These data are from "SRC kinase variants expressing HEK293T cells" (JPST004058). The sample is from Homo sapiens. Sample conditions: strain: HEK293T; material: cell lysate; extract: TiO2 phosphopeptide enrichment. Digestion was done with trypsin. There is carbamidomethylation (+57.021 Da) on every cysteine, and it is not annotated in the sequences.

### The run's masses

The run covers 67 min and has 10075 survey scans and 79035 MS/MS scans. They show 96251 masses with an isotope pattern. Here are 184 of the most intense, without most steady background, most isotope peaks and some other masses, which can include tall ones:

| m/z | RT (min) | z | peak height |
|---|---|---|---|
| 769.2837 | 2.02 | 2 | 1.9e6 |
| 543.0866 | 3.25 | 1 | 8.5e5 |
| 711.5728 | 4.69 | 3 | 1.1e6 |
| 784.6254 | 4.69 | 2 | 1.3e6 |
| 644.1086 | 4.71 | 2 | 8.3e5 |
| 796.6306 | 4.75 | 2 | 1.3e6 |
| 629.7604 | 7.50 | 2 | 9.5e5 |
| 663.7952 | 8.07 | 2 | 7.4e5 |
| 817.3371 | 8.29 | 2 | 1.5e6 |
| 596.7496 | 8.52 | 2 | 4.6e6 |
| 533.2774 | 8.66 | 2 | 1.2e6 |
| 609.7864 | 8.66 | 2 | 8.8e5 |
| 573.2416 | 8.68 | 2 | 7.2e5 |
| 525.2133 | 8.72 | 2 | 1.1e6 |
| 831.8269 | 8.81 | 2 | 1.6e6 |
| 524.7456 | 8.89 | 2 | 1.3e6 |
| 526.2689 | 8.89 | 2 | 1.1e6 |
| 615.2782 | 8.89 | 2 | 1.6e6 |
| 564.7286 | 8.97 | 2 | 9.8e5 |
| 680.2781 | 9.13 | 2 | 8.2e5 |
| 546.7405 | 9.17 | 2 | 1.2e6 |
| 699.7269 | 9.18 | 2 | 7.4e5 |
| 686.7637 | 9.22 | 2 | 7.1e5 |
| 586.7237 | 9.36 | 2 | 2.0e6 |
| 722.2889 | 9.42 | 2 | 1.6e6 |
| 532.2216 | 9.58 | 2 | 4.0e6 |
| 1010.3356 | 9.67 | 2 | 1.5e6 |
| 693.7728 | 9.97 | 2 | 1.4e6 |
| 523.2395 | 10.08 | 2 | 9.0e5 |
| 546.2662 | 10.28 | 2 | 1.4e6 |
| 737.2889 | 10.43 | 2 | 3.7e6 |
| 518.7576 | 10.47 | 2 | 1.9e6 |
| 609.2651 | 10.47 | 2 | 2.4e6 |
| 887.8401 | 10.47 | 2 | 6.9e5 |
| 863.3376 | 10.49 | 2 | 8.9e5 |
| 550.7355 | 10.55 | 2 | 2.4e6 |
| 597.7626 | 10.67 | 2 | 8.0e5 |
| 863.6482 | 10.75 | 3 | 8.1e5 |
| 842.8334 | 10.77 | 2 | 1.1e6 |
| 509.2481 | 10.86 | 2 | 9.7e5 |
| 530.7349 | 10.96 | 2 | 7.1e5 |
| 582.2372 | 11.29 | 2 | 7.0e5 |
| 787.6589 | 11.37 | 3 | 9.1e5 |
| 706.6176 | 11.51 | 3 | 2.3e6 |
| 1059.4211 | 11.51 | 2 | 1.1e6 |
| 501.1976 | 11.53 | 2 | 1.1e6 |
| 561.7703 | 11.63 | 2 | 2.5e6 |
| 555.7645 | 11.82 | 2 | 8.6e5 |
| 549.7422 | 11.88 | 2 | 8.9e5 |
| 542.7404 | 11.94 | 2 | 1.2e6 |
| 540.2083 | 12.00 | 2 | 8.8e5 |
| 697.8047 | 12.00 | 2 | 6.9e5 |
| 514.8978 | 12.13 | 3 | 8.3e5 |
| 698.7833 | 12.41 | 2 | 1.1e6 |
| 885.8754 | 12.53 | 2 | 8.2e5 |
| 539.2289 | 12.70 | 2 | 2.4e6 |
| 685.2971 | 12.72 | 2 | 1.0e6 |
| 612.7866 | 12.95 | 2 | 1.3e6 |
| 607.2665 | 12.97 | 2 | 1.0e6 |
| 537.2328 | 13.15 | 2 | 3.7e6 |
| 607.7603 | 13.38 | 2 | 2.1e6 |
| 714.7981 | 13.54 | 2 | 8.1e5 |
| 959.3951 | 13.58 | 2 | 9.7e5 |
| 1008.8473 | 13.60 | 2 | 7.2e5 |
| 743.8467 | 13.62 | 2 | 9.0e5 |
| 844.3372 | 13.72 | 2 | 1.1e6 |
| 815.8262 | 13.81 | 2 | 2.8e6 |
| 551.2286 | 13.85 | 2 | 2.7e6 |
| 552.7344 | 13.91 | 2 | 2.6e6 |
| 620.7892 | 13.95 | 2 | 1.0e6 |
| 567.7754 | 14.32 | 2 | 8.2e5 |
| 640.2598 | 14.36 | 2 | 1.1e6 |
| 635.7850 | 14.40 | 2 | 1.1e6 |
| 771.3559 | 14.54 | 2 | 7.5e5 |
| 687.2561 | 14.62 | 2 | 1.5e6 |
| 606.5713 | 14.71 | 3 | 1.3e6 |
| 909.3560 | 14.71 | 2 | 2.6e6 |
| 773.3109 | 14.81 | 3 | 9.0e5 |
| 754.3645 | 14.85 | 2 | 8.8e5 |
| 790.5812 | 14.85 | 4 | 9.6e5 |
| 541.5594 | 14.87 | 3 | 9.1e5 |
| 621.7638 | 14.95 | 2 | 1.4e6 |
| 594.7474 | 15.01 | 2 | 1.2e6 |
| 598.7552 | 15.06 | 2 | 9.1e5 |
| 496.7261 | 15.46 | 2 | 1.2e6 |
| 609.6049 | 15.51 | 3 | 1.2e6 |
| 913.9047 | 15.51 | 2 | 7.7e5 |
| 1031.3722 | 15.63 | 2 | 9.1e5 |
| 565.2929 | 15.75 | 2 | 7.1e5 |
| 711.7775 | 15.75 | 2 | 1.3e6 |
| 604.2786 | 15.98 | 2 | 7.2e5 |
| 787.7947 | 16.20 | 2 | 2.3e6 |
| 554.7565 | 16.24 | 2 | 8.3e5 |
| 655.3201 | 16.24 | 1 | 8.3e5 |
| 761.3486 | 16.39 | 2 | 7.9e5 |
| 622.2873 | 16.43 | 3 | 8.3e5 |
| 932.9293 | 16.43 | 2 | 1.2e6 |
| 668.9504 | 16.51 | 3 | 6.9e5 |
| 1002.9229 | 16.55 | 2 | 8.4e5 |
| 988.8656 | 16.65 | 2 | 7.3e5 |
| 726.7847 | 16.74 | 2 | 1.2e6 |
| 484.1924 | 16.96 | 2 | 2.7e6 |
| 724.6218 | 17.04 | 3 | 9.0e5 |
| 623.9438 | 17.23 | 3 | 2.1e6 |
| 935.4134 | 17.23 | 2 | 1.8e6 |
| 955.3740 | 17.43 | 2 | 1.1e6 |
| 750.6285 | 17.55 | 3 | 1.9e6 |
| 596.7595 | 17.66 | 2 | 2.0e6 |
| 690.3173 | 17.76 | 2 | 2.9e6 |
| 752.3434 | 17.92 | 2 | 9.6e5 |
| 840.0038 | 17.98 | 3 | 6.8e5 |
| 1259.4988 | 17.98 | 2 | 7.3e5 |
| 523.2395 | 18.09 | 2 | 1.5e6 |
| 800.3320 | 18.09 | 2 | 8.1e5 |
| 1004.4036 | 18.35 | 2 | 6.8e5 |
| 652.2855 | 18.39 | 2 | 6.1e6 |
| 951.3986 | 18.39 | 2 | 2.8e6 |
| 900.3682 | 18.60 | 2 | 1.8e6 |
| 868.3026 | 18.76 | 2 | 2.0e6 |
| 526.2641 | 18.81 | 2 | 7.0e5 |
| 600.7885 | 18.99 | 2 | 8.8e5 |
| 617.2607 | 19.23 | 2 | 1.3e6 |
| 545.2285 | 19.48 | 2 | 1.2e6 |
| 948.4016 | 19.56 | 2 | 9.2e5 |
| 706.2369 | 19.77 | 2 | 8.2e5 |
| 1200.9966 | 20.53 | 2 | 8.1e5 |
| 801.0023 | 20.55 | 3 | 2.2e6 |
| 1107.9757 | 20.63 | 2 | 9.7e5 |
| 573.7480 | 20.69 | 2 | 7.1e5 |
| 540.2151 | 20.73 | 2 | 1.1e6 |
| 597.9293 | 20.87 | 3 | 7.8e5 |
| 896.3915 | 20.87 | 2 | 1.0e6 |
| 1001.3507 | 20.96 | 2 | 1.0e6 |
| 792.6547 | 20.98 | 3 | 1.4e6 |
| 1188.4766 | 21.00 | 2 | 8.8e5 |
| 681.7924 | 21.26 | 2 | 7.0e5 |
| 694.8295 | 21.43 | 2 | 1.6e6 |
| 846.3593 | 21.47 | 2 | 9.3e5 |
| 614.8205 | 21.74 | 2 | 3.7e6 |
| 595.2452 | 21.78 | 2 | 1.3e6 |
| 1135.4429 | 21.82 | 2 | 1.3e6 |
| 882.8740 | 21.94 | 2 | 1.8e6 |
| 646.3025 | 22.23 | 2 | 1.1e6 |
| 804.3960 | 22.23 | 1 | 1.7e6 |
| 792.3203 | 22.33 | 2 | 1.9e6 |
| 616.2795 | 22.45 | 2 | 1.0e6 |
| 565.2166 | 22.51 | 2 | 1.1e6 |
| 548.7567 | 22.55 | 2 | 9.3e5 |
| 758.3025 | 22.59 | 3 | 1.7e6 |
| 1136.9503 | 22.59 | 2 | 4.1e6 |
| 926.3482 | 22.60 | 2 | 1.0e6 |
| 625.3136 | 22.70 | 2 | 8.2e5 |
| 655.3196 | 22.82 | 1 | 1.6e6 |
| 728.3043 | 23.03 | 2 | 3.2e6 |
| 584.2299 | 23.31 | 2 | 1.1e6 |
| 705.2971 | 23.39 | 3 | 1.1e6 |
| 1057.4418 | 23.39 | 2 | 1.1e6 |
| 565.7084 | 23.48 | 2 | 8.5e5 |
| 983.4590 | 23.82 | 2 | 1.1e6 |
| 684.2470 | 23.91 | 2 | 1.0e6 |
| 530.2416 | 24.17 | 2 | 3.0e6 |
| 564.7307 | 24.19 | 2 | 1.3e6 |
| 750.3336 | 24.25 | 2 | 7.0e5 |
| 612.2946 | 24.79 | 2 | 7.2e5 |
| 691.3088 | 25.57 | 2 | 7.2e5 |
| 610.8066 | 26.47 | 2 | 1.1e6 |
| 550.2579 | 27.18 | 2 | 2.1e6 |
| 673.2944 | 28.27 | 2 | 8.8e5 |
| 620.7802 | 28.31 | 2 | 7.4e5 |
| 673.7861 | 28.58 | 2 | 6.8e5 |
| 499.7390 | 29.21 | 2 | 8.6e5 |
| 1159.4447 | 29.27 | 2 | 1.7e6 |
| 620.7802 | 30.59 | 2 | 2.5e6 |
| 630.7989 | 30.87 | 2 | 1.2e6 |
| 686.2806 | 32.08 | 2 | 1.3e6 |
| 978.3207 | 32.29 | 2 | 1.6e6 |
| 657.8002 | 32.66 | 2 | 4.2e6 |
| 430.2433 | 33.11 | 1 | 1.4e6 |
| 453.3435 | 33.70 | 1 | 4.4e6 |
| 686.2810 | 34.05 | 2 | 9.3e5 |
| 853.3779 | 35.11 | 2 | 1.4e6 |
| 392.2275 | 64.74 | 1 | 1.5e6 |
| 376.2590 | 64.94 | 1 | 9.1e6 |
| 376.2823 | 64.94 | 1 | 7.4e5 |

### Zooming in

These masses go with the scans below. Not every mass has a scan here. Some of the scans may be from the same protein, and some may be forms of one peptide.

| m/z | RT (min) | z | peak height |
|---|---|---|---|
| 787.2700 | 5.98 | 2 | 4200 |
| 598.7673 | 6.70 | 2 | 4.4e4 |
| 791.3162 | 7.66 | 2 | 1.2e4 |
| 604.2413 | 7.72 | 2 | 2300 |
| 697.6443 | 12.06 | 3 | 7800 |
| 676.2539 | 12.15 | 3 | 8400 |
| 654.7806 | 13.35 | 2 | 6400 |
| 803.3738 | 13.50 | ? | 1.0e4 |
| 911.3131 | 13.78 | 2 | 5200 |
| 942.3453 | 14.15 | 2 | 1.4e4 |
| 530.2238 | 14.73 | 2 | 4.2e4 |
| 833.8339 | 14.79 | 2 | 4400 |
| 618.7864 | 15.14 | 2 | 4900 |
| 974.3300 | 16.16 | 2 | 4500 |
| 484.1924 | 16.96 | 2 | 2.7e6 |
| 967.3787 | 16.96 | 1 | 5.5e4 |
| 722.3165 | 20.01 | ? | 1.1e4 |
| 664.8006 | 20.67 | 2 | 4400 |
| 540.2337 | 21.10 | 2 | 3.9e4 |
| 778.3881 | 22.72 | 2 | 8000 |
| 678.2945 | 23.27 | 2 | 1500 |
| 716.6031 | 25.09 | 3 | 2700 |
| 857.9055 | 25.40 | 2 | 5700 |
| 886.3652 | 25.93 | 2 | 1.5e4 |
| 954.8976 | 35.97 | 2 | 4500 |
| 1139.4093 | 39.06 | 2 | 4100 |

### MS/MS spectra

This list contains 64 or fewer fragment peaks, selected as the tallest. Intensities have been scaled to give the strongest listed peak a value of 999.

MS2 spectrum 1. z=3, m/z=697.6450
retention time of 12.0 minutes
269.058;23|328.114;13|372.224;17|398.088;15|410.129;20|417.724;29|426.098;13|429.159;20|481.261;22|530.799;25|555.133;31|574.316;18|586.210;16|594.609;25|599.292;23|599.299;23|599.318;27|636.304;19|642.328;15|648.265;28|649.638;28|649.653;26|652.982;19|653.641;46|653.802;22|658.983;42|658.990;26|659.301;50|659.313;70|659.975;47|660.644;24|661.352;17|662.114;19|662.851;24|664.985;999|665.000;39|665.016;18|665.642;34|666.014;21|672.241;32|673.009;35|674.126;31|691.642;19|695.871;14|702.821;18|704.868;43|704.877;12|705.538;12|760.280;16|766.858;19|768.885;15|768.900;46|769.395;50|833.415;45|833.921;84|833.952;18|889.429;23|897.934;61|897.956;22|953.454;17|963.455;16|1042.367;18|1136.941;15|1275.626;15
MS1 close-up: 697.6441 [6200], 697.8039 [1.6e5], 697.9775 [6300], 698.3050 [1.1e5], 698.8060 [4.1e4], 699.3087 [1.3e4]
Interpretation: S[+79.9663]EEEQSSSSVKKDETNVK, 90%
Source protein: Heterogeneous nuclear ribonucleoproteins C1/C2 (HNRNPC, P07910)
Explained peaks: [(269.058, "a(2)"), (328.114, "b(3)-98"), (372.224, "internal KKD"), (398.088, "a(3)"), (426.098, "b(3)"), (481.261, "y(8)^2"), (530.799, "y(9)^2"), (555.133, "b(4)"), (574.316, "y(10)^2"), (661.352, "y(12)^2"), (664.985, "precursor-98^3"), (672.241, "b(6)-98"), (691.642, "precursor-18^3"), (695.871, "y(13)-18^2"), (704.868, "y(13)^2"), (768.900, "y(14)^2"), (769.395, "y(14)^2 iso1"), (833.415, "y(15)^2"), (833.921, "y(15)^2 iso1"), (889.429, "y(16)-17^2"), (897.934, "y(16)^2"), (953.454, "y(17)-18^2")]

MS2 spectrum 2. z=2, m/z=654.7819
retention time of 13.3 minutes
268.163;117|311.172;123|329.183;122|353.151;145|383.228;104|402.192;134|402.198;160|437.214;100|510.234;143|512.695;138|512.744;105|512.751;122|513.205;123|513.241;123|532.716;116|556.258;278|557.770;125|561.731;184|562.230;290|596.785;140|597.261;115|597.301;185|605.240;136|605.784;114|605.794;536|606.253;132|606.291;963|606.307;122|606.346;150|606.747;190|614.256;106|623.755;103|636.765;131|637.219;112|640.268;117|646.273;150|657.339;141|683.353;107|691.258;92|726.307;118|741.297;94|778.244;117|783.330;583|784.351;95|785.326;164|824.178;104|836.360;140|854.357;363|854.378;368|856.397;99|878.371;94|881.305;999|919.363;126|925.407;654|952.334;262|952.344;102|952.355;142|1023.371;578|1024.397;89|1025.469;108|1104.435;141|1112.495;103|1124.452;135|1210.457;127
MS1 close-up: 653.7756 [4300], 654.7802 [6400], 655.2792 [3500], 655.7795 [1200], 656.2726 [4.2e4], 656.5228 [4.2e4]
Interpretation: VSVAAGS[+79.9663]EEDHK, 99%
Source protein: DNA-directed RNA polymerase I subunit RPA49 (POLR1E, Q9GZS1)
Explained peaks: [(268.163, "b(3)-18"), (329.183, "internal SVAA"), (510.234, "y(4)-18"), (512.744, "y(10)-98^2"), (556.258, "y(11)-98^2"), (561.731, "y(10)^2"), (605.240, "y(11)^2"), (605.784, "precursor-98^2"), (640.268, "y(5)-17"), (646.273, "precursor-17^2"), (726.307, "y(6)-98"), (783.330, "y(7)-98"), (854.357, "y(8)-98"), (881.305, "y(7)"), (925.407, "y(9)-98"), (952.344, "y(8)"), (1023.371, "y(9)"), (1104.435, "y(10)-18")]

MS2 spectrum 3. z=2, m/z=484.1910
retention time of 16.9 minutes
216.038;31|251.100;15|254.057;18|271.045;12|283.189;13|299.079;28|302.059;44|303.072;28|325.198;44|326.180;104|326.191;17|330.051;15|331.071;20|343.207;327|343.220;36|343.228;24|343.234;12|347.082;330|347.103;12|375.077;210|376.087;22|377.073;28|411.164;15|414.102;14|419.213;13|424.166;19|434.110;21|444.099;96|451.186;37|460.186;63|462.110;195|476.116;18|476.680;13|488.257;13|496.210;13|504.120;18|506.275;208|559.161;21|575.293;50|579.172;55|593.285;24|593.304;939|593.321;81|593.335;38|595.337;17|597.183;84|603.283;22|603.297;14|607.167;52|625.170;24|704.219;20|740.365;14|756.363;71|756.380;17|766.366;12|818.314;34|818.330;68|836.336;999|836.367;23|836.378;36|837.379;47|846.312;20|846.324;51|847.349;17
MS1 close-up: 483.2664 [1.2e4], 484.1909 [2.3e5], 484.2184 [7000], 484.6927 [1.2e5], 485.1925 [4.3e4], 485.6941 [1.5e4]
Interpretation: MY[+79.9663]SYPAR, 99%
Source protein: Heterogeneous nuclear ribonucleoproteins C1/C2 (HNRNPC, P07910)
Explained peaks: [(303.072, "internal Y[+79.9663]S-28"), (325.198, "y(3)-18"), (326.180, "y(3)-17"), (331.071, "internal Y[+79.9663]S"), (343.207, "y(3)"), (347.082, "a(2)"), (375.077, "b(2)"), (434.110, "a(3)"), (444.099, "b(3)-18"), (462.110, "b(3)"), (506.275, "y(4)"), (575.293, "y(5)-18"), (593.304, "y(5)"), (607.167, "b(4)-18"), (625.170, "b(4)"), (704.219, "b(5)-18"), (818.330, "y(6)-18"), (836.336, "y(6)")]

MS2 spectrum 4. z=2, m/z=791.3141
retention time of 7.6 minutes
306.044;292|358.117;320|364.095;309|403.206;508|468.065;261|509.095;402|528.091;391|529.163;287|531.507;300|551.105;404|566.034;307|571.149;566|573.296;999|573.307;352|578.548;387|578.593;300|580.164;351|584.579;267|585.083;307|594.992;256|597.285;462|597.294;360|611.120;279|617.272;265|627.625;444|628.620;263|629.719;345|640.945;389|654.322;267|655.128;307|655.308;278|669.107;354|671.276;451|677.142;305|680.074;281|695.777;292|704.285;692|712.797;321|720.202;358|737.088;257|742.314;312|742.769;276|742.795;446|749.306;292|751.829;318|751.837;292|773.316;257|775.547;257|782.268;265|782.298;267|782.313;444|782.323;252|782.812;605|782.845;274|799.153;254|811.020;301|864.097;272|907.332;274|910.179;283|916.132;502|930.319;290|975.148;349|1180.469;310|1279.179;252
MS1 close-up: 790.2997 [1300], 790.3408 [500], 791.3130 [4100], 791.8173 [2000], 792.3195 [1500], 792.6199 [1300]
Interpretation: SSGGGY[+79.9663]GGGPAGGHGGNR, 50%; else S[+79.9663]SGGGYGGGPAGGHGGNR, 5%; else anything else, 45%
The peaks do not settle the modification site.
Source protein: ATP-dependent DNA/RNA helicase DHX36 (DHX36, Q9H2U1), if the peptide is right
Explained peaks, taking the likeliest candidate: [(403.206, "y(4)"), (571.149, "b(6)-18"), (597.285, "y(6)"), (695.777, "y(16)-17^2"), (704.285, "y(16)^2"), (742.314, "precursor-98^2"), (782.313, "precursor-18^2"), (782.812, "precursor-17^2")]

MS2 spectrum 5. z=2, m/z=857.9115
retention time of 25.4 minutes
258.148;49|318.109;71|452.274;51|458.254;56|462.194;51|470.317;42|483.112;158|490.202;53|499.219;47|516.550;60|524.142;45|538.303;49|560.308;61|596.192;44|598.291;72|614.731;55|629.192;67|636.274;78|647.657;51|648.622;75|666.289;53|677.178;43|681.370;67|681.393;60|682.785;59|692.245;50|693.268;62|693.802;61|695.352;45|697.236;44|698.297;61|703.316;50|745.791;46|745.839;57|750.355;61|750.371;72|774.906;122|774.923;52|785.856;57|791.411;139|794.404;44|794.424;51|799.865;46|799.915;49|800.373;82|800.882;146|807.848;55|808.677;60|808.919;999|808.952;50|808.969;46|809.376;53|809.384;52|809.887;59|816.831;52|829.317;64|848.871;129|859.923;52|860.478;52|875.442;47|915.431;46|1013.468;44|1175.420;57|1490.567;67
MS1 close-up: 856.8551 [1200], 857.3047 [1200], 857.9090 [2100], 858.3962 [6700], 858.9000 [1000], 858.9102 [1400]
Interpretation: S[+79.9663]GEELVTKPVGGNYGK, 50%; else anything else, 50%
Source protein: Eukaryotic translation initiation factor 3 subunit C-like protein (EIF3CL, B5ME19) (or a close relative), if the peptide is right
Explained peaks: [(483.112, "b(4)"), (560.308, "y(11)^2"), (596.192, "b(5)"), (666.289, "b(13)-17^2"), (681.370, "y(13)^2"), (808.919, "precursor-98^2")]

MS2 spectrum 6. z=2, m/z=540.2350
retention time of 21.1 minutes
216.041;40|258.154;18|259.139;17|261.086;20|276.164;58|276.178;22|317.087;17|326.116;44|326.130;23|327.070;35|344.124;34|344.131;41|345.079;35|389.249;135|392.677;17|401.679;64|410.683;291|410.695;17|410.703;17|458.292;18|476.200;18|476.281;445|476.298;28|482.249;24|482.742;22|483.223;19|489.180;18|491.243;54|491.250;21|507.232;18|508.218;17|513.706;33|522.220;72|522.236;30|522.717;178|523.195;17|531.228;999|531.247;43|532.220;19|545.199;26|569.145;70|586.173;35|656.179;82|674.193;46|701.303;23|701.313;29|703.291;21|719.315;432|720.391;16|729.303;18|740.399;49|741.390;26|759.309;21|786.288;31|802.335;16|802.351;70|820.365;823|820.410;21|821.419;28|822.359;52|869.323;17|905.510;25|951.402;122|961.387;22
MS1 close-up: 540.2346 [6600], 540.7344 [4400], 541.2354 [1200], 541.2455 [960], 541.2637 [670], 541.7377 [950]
Interpretation: QMTY[+79.9663]SLTR, 99%
Source protein: Mitochondrial dicarboxylate carrier (SLC25A10, Q9UBX3)
Explained peaks: [(216.041, "Y(ph) immonium"), (258.154, "y(2)-18"), (259.139, "y(2)-17"), (276.164, "y(2)"), (344.131, "b(3)-17"), (389.249, "y(3)"), (401.679, "y(6)-18^2"), (410.683, "y(6)^2"), (476.200, "y(7)^2"), (476.281, "y(4)"), (491.243, "precursor-98^2"), (531.228, "precursor-18^2"), (545.199, "internal TY[+79.9663]SL"), (586.173, "b(4)-18"), (674.193, "b(5)-17"), (701.303, "y(5)-18"), (719.315, "y(5)"), (786.288, "b(6)-18"), (802.351, "y(6)-18"), (820.365, "y(6)"), (951.402, "y(7)")]

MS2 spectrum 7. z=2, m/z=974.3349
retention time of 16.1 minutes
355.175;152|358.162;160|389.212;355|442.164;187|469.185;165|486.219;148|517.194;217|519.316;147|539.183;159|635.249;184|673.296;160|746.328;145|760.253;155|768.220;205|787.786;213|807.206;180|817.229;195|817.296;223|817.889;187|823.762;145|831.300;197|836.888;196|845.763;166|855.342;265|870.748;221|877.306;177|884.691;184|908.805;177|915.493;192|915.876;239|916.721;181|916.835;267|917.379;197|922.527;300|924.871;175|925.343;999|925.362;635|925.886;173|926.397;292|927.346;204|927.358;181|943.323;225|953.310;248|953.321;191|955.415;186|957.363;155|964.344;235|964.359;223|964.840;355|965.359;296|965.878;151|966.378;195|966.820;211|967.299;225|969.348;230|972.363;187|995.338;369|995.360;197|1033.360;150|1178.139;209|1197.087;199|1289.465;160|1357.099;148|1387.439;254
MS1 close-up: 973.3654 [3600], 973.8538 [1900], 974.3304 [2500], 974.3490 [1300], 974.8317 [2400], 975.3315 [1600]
Interpretation: MGGGGAMNM[+15.9949]GDPY[+79.9663]GS[+79.9663]GGQK, 30%; else MGGGGAM[+15.9949]NMGDPY[+79.9663]GS[+79.9663]GGQK, 25%; else anything else, 45%
The peaks do not settle the modification site.
Source protein: Splicing factor, proline- and glutamine-rich (SFPQ, P23246), if the peptide is right
Explained peaks, taking the likeliest candidate: [(389.212, "y(4)"), (539.183, "y(5)-17"), (831.300, "y(17)-98^2"), (855.342, "y(8)-98"), (908.805, "y(18)^2"), (925.343, "precursor-98^2"), (953.321, "y(8)"), (995.338, "b(11)")]

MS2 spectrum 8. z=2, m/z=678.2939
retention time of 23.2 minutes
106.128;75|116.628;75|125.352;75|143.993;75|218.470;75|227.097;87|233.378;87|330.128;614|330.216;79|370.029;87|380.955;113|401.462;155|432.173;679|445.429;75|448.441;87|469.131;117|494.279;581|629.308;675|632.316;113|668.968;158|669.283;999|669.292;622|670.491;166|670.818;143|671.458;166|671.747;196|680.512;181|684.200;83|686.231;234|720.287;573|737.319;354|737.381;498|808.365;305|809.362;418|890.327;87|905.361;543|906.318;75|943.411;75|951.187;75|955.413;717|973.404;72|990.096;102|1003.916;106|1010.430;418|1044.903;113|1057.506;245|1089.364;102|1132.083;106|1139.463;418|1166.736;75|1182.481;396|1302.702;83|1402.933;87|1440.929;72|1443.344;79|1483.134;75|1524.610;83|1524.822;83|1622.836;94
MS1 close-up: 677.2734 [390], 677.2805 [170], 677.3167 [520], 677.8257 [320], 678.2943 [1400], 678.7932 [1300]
Interpretation: EAEAFAYY[+79.9663]RR, 45%; else EAEAFAY[+79.9663]YRR, 45%
The peaks do not settle the modification site.
Source protein: MAX gene-associated protein (MGA, Q8IWI9)
Explained peaks, taking the likeliest candidate: [(330.128, "b(3)"), (629.308, "precursor-98^2"), (669.283, "precursor-18^2"), (720.287, "y(4)-17"), (737.319, "y(4)"), (808.365, "y(5)"), (955.413, "y(6)")]

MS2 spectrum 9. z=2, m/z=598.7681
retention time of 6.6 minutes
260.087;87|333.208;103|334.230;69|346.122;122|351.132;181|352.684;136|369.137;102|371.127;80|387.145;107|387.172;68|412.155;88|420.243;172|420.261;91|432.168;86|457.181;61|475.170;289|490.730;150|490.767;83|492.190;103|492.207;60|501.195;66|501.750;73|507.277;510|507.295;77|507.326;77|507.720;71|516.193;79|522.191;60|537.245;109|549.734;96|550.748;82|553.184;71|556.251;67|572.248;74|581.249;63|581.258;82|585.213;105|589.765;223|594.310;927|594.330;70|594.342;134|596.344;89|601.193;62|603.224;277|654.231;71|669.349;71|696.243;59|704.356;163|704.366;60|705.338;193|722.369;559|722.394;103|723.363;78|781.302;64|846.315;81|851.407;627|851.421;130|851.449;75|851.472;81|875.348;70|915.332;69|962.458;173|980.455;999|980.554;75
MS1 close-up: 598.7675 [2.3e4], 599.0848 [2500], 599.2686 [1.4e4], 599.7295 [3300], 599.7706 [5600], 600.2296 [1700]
Interpretation: SEEEQSSSSVK, 99%
Source protein: Heterogeneous nuclear ribonucleoproteins C1/C2 (HNRNPC, P07910)
Explained peaks: [(333.208, "y(3)"), (346.122, "b(3)"), (352.684, "y(7)-18^2"), (420.243, "y(4)"), (475.170, "b(4)"), (490.730, "y(9)^2"), (507.277, "y(5)"), (516.193, "internal EEEQ"), (585.213, "b(5)-18"), (589.765, "precursor-18^2"), (594.310, "y(6)"), (603.224, "b(5)"), (704.356, "y(7)-18"), (705.338, "y(7)-17"), (722.369, "y(7)"), (846.315, "b(8)-18"), (851.407, "y(8)"), (962.458, "y(9)-18"), (980.455, "y(9)")]

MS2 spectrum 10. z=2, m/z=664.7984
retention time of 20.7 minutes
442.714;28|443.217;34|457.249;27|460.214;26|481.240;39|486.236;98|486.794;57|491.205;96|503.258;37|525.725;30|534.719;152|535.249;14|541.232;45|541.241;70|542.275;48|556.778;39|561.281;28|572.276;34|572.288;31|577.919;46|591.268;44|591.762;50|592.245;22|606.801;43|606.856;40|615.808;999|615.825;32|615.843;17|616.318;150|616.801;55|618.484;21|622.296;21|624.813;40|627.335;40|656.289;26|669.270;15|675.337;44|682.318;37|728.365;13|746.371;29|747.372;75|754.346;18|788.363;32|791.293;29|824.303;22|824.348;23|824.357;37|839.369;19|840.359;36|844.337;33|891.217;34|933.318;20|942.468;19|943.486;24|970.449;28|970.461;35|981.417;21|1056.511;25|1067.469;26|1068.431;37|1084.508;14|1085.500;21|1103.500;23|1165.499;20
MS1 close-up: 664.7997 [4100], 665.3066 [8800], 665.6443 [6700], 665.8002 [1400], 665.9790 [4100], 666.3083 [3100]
Interpretation: FLSHSTDS[+79.9663]LNK, 99%
Source protein: A-kinase anchor protein 13 (AKAP13, Q12802)
Explained peaks: [(491.205, "y(8)^2"), (525.725, "b(9)-18^2"), (534.719, "b(9)^2"), (541.241, "y(4)"), (542.275, "y(10)-98^2"), (572.288, "b(5)"), (591.268, "y(10)^2"), (615.808, "precursor-98^2"), (656.289, "precursor-17^2"), (746.371, "y(7)-98"), (788.363, "b(7)"), (844.337, "y(7)"), (970.461, "b(9)-98"), (981.417, "y(8)"), (1068.431, "b(9)"), (1084.508, "b(10)-98")]

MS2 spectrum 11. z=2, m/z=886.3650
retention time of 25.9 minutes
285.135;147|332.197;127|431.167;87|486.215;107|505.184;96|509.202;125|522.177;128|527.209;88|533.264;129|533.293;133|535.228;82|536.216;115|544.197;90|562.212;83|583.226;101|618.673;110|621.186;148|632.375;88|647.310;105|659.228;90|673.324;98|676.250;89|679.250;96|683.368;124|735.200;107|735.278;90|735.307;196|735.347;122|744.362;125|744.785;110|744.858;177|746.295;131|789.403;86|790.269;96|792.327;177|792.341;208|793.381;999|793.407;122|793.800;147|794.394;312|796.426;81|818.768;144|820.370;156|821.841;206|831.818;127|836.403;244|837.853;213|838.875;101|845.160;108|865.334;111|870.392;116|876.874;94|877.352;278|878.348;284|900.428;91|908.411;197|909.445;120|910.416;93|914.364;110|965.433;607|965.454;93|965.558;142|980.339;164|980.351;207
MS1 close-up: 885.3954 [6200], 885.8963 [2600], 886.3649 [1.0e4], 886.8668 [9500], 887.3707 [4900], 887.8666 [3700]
Interpretation: MGGGGAMNMGDPYGSGGQK, 99%
Source protein: Splicing factor, proline- and glutamine-rich (SFPQ, P23246)
Explained peaks: [(332.197, "y(3)"), (431.167, "b(6)"), (533.264, "y(6)"), (544.197, "b(7)-18"), (562.212, "b(7)"), (659.228, "b(8)-17"), (676.250, "b(8)"), (735.307, "y(15)^2"), (790.269, "b(9)-17"), (792.327, "y(17)^2"), (793.381, "y(8)"), (877.352, "precursor-18^2"), (908.411, "y(9)"), (965.433, "y(10)")]

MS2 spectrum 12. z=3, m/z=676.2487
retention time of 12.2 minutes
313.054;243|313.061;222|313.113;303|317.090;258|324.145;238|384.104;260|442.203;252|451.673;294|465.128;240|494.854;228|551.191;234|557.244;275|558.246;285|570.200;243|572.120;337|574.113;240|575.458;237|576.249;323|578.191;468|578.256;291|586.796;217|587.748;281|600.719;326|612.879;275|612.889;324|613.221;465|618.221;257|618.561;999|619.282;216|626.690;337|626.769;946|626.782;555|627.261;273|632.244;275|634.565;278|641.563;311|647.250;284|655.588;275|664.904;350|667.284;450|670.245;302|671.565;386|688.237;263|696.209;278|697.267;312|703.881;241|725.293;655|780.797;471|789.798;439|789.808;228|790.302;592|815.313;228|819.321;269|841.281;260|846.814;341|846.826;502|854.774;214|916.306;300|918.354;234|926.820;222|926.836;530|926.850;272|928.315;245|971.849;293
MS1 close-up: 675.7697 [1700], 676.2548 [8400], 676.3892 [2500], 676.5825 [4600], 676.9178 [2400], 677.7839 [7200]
Interpretation: SSCNEGESSSTSY[+79.9663]MHQR, 85%; else anything else, 15%
Source protein: MAX gene-associated protein (MGA, Q8IWI9)
Explained peaks: [(317.090, "b(3)-18"), (578.191, "b(5)"), (618.221, "y(15)^3"), (632.244, "y(10)^2"), (670.245, "precursor-18^3"), (780.797, "y(13)-18^2"), (789.798, "y(13)^2"), (790.302, "y(13)^2 iso1"), (846.814, "y(14)^2"), (926.820, "b(16)^2"), (926.836, "y(15)^2")]

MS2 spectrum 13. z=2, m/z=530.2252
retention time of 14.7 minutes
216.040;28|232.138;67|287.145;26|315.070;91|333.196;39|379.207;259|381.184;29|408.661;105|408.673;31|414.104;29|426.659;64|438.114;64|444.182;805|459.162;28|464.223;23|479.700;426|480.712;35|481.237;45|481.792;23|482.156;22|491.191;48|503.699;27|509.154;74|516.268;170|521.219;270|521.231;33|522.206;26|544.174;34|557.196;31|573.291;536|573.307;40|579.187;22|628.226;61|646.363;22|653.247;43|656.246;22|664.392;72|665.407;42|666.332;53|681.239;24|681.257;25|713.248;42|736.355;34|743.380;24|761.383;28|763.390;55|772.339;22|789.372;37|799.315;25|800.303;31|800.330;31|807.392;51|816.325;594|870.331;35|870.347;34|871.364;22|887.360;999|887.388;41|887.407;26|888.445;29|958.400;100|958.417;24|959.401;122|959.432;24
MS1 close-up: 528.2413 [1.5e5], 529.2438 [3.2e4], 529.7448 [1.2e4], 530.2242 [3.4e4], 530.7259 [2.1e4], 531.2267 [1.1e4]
Interpretation: TAAY[+79.9663]GHFGR, 99%
Source protein: S-adenosylmethionine synthase isoform type-2 (MAT2A, P31153)
Explained peaks: [(216.040, "Y(ph) immonium"), (232.138, "y(2)"), (287.145, "y(5)^2"), (379.207, "y(3)"), (408.661, "y(6)^2"), (438.114, "internal Y[+79.9663]GH"), (444.182, "y(7)^2"), (479.700, "y(8)^2"), (481.237, "precursor-98^2"), (509.154, "internal AY[+79.9663]GH"), (516.268, "y(4)"), (521.219, "precursor-18^2"), (544.174, "b(5)"), (573.291, "y(5)"), (653.247, "a(6)"), (681.239, "b(6)"), (816.325, "y(6)"), (870.331, "y(7)-17"), (887.360, "y(7)"), (958.400, "y(8)"), (959.401, "y(8) iso1")]

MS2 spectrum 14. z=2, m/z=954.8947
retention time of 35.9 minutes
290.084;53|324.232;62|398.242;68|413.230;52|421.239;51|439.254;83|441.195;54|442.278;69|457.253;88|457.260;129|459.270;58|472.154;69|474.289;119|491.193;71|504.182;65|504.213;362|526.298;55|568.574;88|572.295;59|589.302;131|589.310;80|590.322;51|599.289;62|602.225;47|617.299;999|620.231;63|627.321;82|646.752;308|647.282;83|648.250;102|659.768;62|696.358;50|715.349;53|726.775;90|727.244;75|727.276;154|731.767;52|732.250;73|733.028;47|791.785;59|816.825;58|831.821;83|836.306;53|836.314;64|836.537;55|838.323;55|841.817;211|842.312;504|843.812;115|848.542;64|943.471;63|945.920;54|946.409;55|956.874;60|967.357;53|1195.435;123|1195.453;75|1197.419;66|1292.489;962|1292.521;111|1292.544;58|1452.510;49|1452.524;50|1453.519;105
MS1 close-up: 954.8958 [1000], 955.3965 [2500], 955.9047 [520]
Interpretation: LLTECPPMMDTEY[+79.9663]TK, 99%
Source protein: Exportin-2 (CSE1L, P55060)
Explained peaks: [(439.254, "b(4)-18"), (457.260, "b(4)"), (491.193, "y(3)"), (504.213, "internal LTEC"), (589.302, "a(5)"), (599.289, "b(5)-18"), (602.225, "y(4)-18"), (617.299, "b(5)"), (620.231, "y(4)"), (646.752, "y(10)^2"), (726.775, "y(11)^2"), (727.276, "y(11)^2 iso1"), (836.306, "y(6)"), (841.817, "y(13)^2"), (967.357, "y(7)"), (1195.435, "y(9)"), (1292.489, "y(10)"), (1452.524, "y(11)")]

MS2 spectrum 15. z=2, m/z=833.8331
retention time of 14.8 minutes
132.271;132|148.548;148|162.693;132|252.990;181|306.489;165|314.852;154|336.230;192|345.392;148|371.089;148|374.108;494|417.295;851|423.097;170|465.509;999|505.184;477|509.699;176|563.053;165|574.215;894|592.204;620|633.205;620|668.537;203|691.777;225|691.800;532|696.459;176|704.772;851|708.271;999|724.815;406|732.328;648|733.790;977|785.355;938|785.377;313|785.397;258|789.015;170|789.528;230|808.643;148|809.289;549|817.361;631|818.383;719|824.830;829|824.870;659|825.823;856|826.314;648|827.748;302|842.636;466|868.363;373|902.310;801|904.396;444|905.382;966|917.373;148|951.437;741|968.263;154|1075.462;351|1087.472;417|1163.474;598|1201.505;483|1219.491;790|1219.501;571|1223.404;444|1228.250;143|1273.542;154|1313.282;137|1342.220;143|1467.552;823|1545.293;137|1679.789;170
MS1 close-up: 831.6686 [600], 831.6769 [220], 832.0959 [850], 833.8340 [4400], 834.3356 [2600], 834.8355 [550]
Interpretation: AESCGSGNSTGY[+79.9663]QIR, 90%
Source protein: ATP-dependent DNA/RNA helicase DHX36 (DHX36, Q9H2U1)
Explained peaks: [(592.204, "b(6)"), (733.790, "y(13)^2"), (817.361, "y(6)"), (824.830, "precursor-18^2"), (904.396, "y(7)"), (1075.462, "y(9)"), (1201.505, "y(11)-18"), (1219.501, "y(11)")]

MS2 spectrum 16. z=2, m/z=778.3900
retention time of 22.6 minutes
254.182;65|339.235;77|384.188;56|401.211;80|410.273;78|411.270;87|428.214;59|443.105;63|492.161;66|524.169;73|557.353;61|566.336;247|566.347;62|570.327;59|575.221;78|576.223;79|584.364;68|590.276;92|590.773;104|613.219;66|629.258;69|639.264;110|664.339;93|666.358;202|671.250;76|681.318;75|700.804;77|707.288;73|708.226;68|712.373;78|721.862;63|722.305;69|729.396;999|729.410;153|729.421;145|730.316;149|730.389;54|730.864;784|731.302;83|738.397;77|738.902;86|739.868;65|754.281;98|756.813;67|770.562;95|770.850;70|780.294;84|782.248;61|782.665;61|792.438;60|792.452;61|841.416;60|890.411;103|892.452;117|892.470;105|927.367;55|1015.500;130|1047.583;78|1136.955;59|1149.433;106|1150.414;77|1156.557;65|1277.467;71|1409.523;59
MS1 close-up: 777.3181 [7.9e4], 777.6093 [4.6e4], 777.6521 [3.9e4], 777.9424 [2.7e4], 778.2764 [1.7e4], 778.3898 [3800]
Interpretation: LRVQS[+79.9663]PEPPAPER, 90%
Source protein: Protein scribble homolog (SCRIB, Q14160)
Explained peaks: [(384.188, "y(3)-17"), (401.211, "y(3)"), (566.336, "b(5)-98"), (666.358, "y(6)"), (729.396, "precursor-98^2"), (792.438, "b(7)-98"), (890.411, "b(7)"), (892.452, "y(8)")]

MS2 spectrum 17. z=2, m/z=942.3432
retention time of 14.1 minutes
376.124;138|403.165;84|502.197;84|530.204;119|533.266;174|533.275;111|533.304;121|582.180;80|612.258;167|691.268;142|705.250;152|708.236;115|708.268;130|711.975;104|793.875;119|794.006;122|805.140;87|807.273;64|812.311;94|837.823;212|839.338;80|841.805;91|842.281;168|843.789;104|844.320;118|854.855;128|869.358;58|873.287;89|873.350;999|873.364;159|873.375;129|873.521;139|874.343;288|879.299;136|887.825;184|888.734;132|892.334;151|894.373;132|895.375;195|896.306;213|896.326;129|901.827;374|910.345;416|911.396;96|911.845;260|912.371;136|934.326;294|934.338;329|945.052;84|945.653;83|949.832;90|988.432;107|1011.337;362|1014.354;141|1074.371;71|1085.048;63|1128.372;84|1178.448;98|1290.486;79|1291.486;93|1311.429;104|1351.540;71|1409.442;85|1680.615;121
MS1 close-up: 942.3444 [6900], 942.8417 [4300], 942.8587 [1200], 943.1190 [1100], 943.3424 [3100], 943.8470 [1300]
Interpretation: M[+15.9949]GGGGAM[+15.9949]NMGDPY[+79.9663]GSGGQK, 85%; else anything else, 15%
Source protein: Splicing factor, proline- and glutamine-rich (SFPQ, P23246)
Explained peaks: [(376.124, "b(5)"), (530.204, "b(7)-64"), (533.266, "y(6)"), (708.236, "b(8)"), (873.350, "y(8)"), (896.306, "b(10)"), (910.345, "precursor-64^2"), (1011.337, "b(11)"), (1290.486, "y(12)"), (1291.486, "y(12) iso1")]

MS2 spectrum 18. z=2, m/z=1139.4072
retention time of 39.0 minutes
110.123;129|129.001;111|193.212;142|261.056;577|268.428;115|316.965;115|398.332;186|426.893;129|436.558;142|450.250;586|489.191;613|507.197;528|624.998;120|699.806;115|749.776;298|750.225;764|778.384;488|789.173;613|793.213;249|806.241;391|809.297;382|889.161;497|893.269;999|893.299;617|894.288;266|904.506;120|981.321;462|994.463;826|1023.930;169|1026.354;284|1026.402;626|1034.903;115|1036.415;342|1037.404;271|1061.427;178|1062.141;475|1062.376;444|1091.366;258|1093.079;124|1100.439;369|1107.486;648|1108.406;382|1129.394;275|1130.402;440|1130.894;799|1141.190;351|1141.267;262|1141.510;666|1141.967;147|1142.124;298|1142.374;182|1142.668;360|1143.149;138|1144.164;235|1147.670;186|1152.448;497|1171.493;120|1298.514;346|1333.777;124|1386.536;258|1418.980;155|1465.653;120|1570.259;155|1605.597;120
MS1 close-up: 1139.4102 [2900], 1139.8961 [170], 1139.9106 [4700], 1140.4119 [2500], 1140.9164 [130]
Interpretation: SAAEM[+15.9949]Y[+79.9663]GSSFDLDY[+79.9663]DFQR, 75%; else S[+79.9663]AAEM[+15.9949]YGSSFDLDY[+79.9663]DFQR, 10%; else anything else, 15%
The peaks do not settle the modification site.
Source protein: a variant or close relative of Heterogeneous nuclear ribonucleoproteins C1/C2 (HNRNPC, P07910)
Explained peaks, taking the likeliest candidate: [(450.250, "y(3)"), (806.241, "b(7)"), (893.269, "b(8)"), (1036.415, "y(7)"), (1130.402, "precursor-18^2"), (1130.894, "precursor-17^2"), (1298.514, "y(9)")]

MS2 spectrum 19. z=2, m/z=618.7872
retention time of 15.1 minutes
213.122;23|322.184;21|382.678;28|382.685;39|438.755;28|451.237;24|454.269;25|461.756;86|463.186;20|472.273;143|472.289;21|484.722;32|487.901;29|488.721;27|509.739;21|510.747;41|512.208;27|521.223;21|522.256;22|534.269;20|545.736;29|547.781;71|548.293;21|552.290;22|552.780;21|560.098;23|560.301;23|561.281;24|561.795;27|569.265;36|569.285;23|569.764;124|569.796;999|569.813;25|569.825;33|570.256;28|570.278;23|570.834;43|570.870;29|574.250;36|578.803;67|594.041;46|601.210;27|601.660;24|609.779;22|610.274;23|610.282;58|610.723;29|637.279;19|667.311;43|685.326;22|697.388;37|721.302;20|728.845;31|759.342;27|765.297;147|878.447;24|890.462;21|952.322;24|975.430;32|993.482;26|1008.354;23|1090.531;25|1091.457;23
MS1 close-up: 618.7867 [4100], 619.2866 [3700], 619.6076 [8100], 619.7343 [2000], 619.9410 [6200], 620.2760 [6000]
Interpretation: TDS[+79.9663]RPQPLDK, 99%
Source protein: Histone-lysine N-methyltransferase, H3 lysine-36 specific (NSD1, Q96L73)
Explained peaks: [(382.685, "b(7)-98^2"), (454.269, "y(4)-18"), (461.756, "y(8)-98^2"), (472.273, "y(4)"), (510.747, "y(8)^2"), (545.736, "b(9)^2"), (569.796, "precursor-98^2"), (609.779, "precursor-18^2"), (610.274, "precursor-17^2"), (667.311, "b(6)-98"), (697.388, "y(6)"), (765.297, "b(6)"), (975.430, "b(8)")]

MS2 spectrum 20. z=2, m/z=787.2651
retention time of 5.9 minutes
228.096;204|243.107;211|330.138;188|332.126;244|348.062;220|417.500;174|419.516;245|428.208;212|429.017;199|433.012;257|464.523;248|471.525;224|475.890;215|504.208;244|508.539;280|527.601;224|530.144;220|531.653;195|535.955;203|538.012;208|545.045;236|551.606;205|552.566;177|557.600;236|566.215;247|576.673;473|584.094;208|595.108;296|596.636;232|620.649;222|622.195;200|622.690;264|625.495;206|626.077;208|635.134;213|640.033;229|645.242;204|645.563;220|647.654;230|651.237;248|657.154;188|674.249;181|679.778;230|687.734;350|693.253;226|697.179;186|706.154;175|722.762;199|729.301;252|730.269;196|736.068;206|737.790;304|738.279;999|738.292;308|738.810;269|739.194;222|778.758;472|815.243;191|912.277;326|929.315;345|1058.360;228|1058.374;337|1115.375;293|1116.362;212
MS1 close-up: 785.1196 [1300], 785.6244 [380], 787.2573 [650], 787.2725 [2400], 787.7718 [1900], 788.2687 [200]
Interpretation: EAEEGEDDRDS[+79.9663]ANG, 40%; else anything else, 60%
Source protein: Heterogeneous nuclear ribonucleoproteins C1/C2 (HNRNPC, P07910), if the peptide is right
Explained peaks: [(243.107, "y(3)-18"), (330.138, "y(4)-98"), (645.242, "b(6)"), (738.279, "precursor-98^2"), (778.758, "precursor-17^2"), (912.277, "y(8)-17"), (929.315, "y(8)"), (1058.360, "y(9)"), (1115.375, "y(10)")]

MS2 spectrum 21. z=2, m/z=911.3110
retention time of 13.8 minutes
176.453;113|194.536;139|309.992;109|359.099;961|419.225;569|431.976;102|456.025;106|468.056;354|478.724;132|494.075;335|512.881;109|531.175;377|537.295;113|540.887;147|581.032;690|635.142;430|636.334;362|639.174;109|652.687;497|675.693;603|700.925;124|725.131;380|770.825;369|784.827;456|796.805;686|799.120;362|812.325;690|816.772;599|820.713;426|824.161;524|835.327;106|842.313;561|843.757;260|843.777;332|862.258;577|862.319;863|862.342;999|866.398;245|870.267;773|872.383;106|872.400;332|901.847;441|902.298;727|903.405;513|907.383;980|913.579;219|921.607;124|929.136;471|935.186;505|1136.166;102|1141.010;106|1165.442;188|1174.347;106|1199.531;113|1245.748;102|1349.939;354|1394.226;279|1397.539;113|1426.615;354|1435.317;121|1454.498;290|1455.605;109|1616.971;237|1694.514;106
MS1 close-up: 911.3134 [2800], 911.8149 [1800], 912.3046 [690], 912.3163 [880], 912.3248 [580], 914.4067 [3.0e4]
Interpretation: TY[+79.9663]AS[+79.9663]GYAHYEEQEN, 15%; else T[+79.9663]YAS[+79.9663]GYAHYEEQEN, 10%; else TY[+79.9663]ASGY[+79.9663]AHYEEQEN, 10%; else T[+79.9663]Y[+79.9663]ASGYAHYEEQEN, 5%; else anything else, 60%
The peaks do not settle the modification site.
Source protein: Zinc finger protein 330 (ZNF330, Q9Y3S2), if the peptide is right
Explained peaks, taking the likeliest candidate: [(862.319, "precursor-98^2"), (902.298, "precursor-18^2"), (1165.442, "y(9)-17"), (1174.347, "b(9)")]

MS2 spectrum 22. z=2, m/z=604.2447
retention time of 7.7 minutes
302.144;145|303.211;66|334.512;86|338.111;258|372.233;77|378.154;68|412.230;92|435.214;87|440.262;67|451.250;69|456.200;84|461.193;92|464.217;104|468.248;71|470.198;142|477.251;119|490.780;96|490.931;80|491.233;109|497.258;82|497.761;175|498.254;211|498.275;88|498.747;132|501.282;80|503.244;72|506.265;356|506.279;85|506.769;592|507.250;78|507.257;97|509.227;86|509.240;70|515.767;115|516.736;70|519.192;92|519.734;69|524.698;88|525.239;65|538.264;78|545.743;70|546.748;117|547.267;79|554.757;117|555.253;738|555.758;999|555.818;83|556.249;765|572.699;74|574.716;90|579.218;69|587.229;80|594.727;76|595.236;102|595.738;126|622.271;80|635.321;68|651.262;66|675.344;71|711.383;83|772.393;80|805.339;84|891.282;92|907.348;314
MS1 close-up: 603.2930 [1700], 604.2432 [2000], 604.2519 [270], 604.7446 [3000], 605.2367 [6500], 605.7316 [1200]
Interpretation: AVS[+79.9663]PSSS[+79.9663]EKR, 55%; else AVS[+79.9663]PS[+79.9663]SSEKR, 20%; else AVS[+79.9663]PSS[+79.9663]SEKR, 20%
The peaks do not settle the modification site.
Source protein: Nucleolar protein 8 (NOL8, Q76FK4)
Explained peaks, taking the likeliest candidate: [(303.211, "y(2)"), (338.111, "b(3)"), (378.154, "y(6)-18^2"), (470.198, "y(8)-98^2"), (501.282, "y(4)-98"), (519.192, "y(8)^2"), (519.734, "y(9)-98^2"), (555.253, "precursor-98^2"), (555.758, "precursor-98^2 iso1"), (595.236, "precursor-18^2"), (595.738, "precursor-17^2"), (675.344, "y(6)-98"), (772.393, "y(7)-98")]

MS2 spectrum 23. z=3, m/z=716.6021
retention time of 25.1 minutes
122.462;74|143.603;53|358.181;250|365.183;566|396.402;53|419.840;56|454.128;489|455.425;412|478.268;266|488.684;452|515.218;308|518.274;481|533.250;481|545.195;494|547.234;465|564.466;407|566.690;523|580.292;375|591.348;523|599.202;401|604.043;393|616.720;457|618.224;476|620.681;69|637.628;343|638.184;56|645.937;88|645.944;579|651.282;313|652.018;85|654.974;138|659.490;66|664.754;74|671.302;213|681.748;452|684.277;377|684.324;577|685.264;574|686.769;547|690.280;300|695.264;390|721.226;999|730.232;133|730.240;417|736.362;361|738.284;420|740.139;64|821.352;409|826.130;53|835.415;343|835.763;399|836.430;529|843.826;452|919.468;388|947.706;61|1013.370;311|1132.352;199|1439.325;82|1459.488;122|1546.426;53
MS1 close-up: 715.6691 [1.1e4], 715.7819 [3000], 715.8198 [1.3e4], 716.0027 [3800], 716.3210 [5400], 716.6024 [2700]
Interpretation: NDREY[+79.9663]DSGDT[+79.9663]DEIIAM[+15.9949]K, 50%; else NDREY[+79.9663]DS[+79.9663]GDTDEIIAM[+15.9949]K, 20%; else NDREYDS[+79.9663]GDT[+79.9663]DEIIAM[+15.9949]K, 20%
The peaks do not settle the modification site.
Source protein: Nucleolar protein 8 (NOL8, Q76FK4)
Explained peaks, taking the likeliest candidate: [(358.181, "a(3)"), (365.183, "y(3)"), (478.268, "y(4)"), (515.218, "b(4)"), (591.348, "y(5)"), (686.769, "y(12)-18^2"), (695.264, "precursor-64^3"), (730.240, "b(12)-98^2"), (835.415, "y(7)"), (835.763, "b(13)^2"), (1132.352, "b(9)")]

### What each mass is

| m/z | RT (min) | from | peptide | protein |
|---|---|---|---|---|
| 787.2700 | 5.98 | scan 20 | EAEEGEDDRDS[+79.9663]ANG (only a guess) | HNRNPC, if the peptide is right |
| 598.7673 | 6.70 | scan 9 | SEEEQSSSSVK | HNRNPC |
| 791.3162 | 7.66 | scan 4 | SSGGGY[+79.9663]GGGPAGGHGGNR (uncertain) | DHX36, if the peptide is right |
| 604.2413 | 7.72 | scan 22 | AVS[+79.9663]PSSS[+79.9663]EKR (site uncertain) | NOL8 |
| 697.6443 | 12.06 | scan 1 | S[+79.9663]EEEQSSSSVKKDETNVK | HNRNPC |
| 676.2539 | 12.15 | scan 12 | SSCNEGESSSTSY[+79.9663]MHQR | MGA |
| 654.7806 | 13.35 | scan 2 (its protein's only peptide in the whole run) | VSVAAGS[+79.9663]EEDHK | POLR1E (rests on one peptide) |
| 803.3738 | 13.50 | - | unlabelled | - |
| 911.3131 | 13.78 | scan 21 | TY[+79.9663]AS[+79.9663]GYAHYEEQEN (only a guess) | ZNF330, if the peptide is right |
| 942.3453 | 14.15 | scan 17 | M[+15.9949]GGGGAM[+15.9949]NMGDPY[+79.9663]GSGGQK | SFPQ |
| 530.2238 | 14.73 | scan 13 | TAAY[+79.9663]GHFGR | MAT2A |
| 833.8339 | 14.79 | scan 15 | AESCGSGNSTGY[+79.9663]QIR | DHX36 |
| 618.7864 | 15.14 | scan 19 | TDS[+79.9663]RPQPLDK | NSD1 |
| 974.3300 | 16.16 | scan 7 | MGGGGAMNM[+15.9949]GDPY[+79.9663]GS[+79.9663]GGQK (only a guess) | SFPQ, if the peptide is right |
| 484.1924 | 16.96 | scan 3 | MY[+79.9663]SYPAR | HNRNPC |
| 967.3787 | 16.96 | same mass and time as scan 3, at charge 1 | MY[+79.9663]SYPAR | HNRNPC |
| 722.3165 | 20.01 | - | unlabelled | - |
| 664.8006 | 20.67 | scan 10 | FLSHSTDS[+79.9663]LNK | AKAP13 |
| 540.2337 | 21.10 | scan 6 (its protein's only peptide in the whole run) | QMTY[+79.9663]SLTR | SLC25A10 (rests on one peptide) |
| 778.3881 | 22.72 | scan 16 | LRVQS[+79.9663]PEPPAPER | SCRIB |
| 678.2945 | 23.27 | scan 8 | EAEAFAYY[+79.9663]RR (site uncertain) | MGA |
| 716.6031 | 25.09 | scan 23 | NDREY[+79.9663]DSGDT[+79.9663]DEIIAM[+15.9949]K (site uncertain) | NOL8 |
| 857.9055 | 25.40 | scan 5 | S[+79.9663]GEELVTKPVGGNYGK (uncertain) | EIF3CL (or a close relative), if the peptide is right |
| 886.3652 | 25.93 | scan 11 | MGGGGAMNMGDPYGSGGQK | SFPQ |
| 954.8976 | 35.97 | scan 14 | LLTECPPMMDTEY[+79.9663]TK | CSE1L |
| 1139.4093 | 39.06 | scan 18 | SAAEM[+15.9949]Y[+79.9663]GSSFDLDY[+79.9663]DFQR (site uncertain) | a variant or close relative of HNRNPC |

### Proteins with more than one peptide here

- Scans 1, 3, 9 and 18: 4 peptides of Heterogeneous nuclear ribonucleoproteins C1/C2 (HNRNPC, P07910) or of its close relatives. Scan 20 may belong here too.
- Scans 8 and 12: 2 peptides of MAX gene-associated protein (MGA, Q8IWI9). These scans cover residues 1311-1327 and 2417-2426 of its 3065 residues.
- Scans 22 and 23: 2 peptides of Nucleolar protein 8 (NOL8, Q76FK4). These scans cover residues 372-388 and 658-667 of its 1167 residues.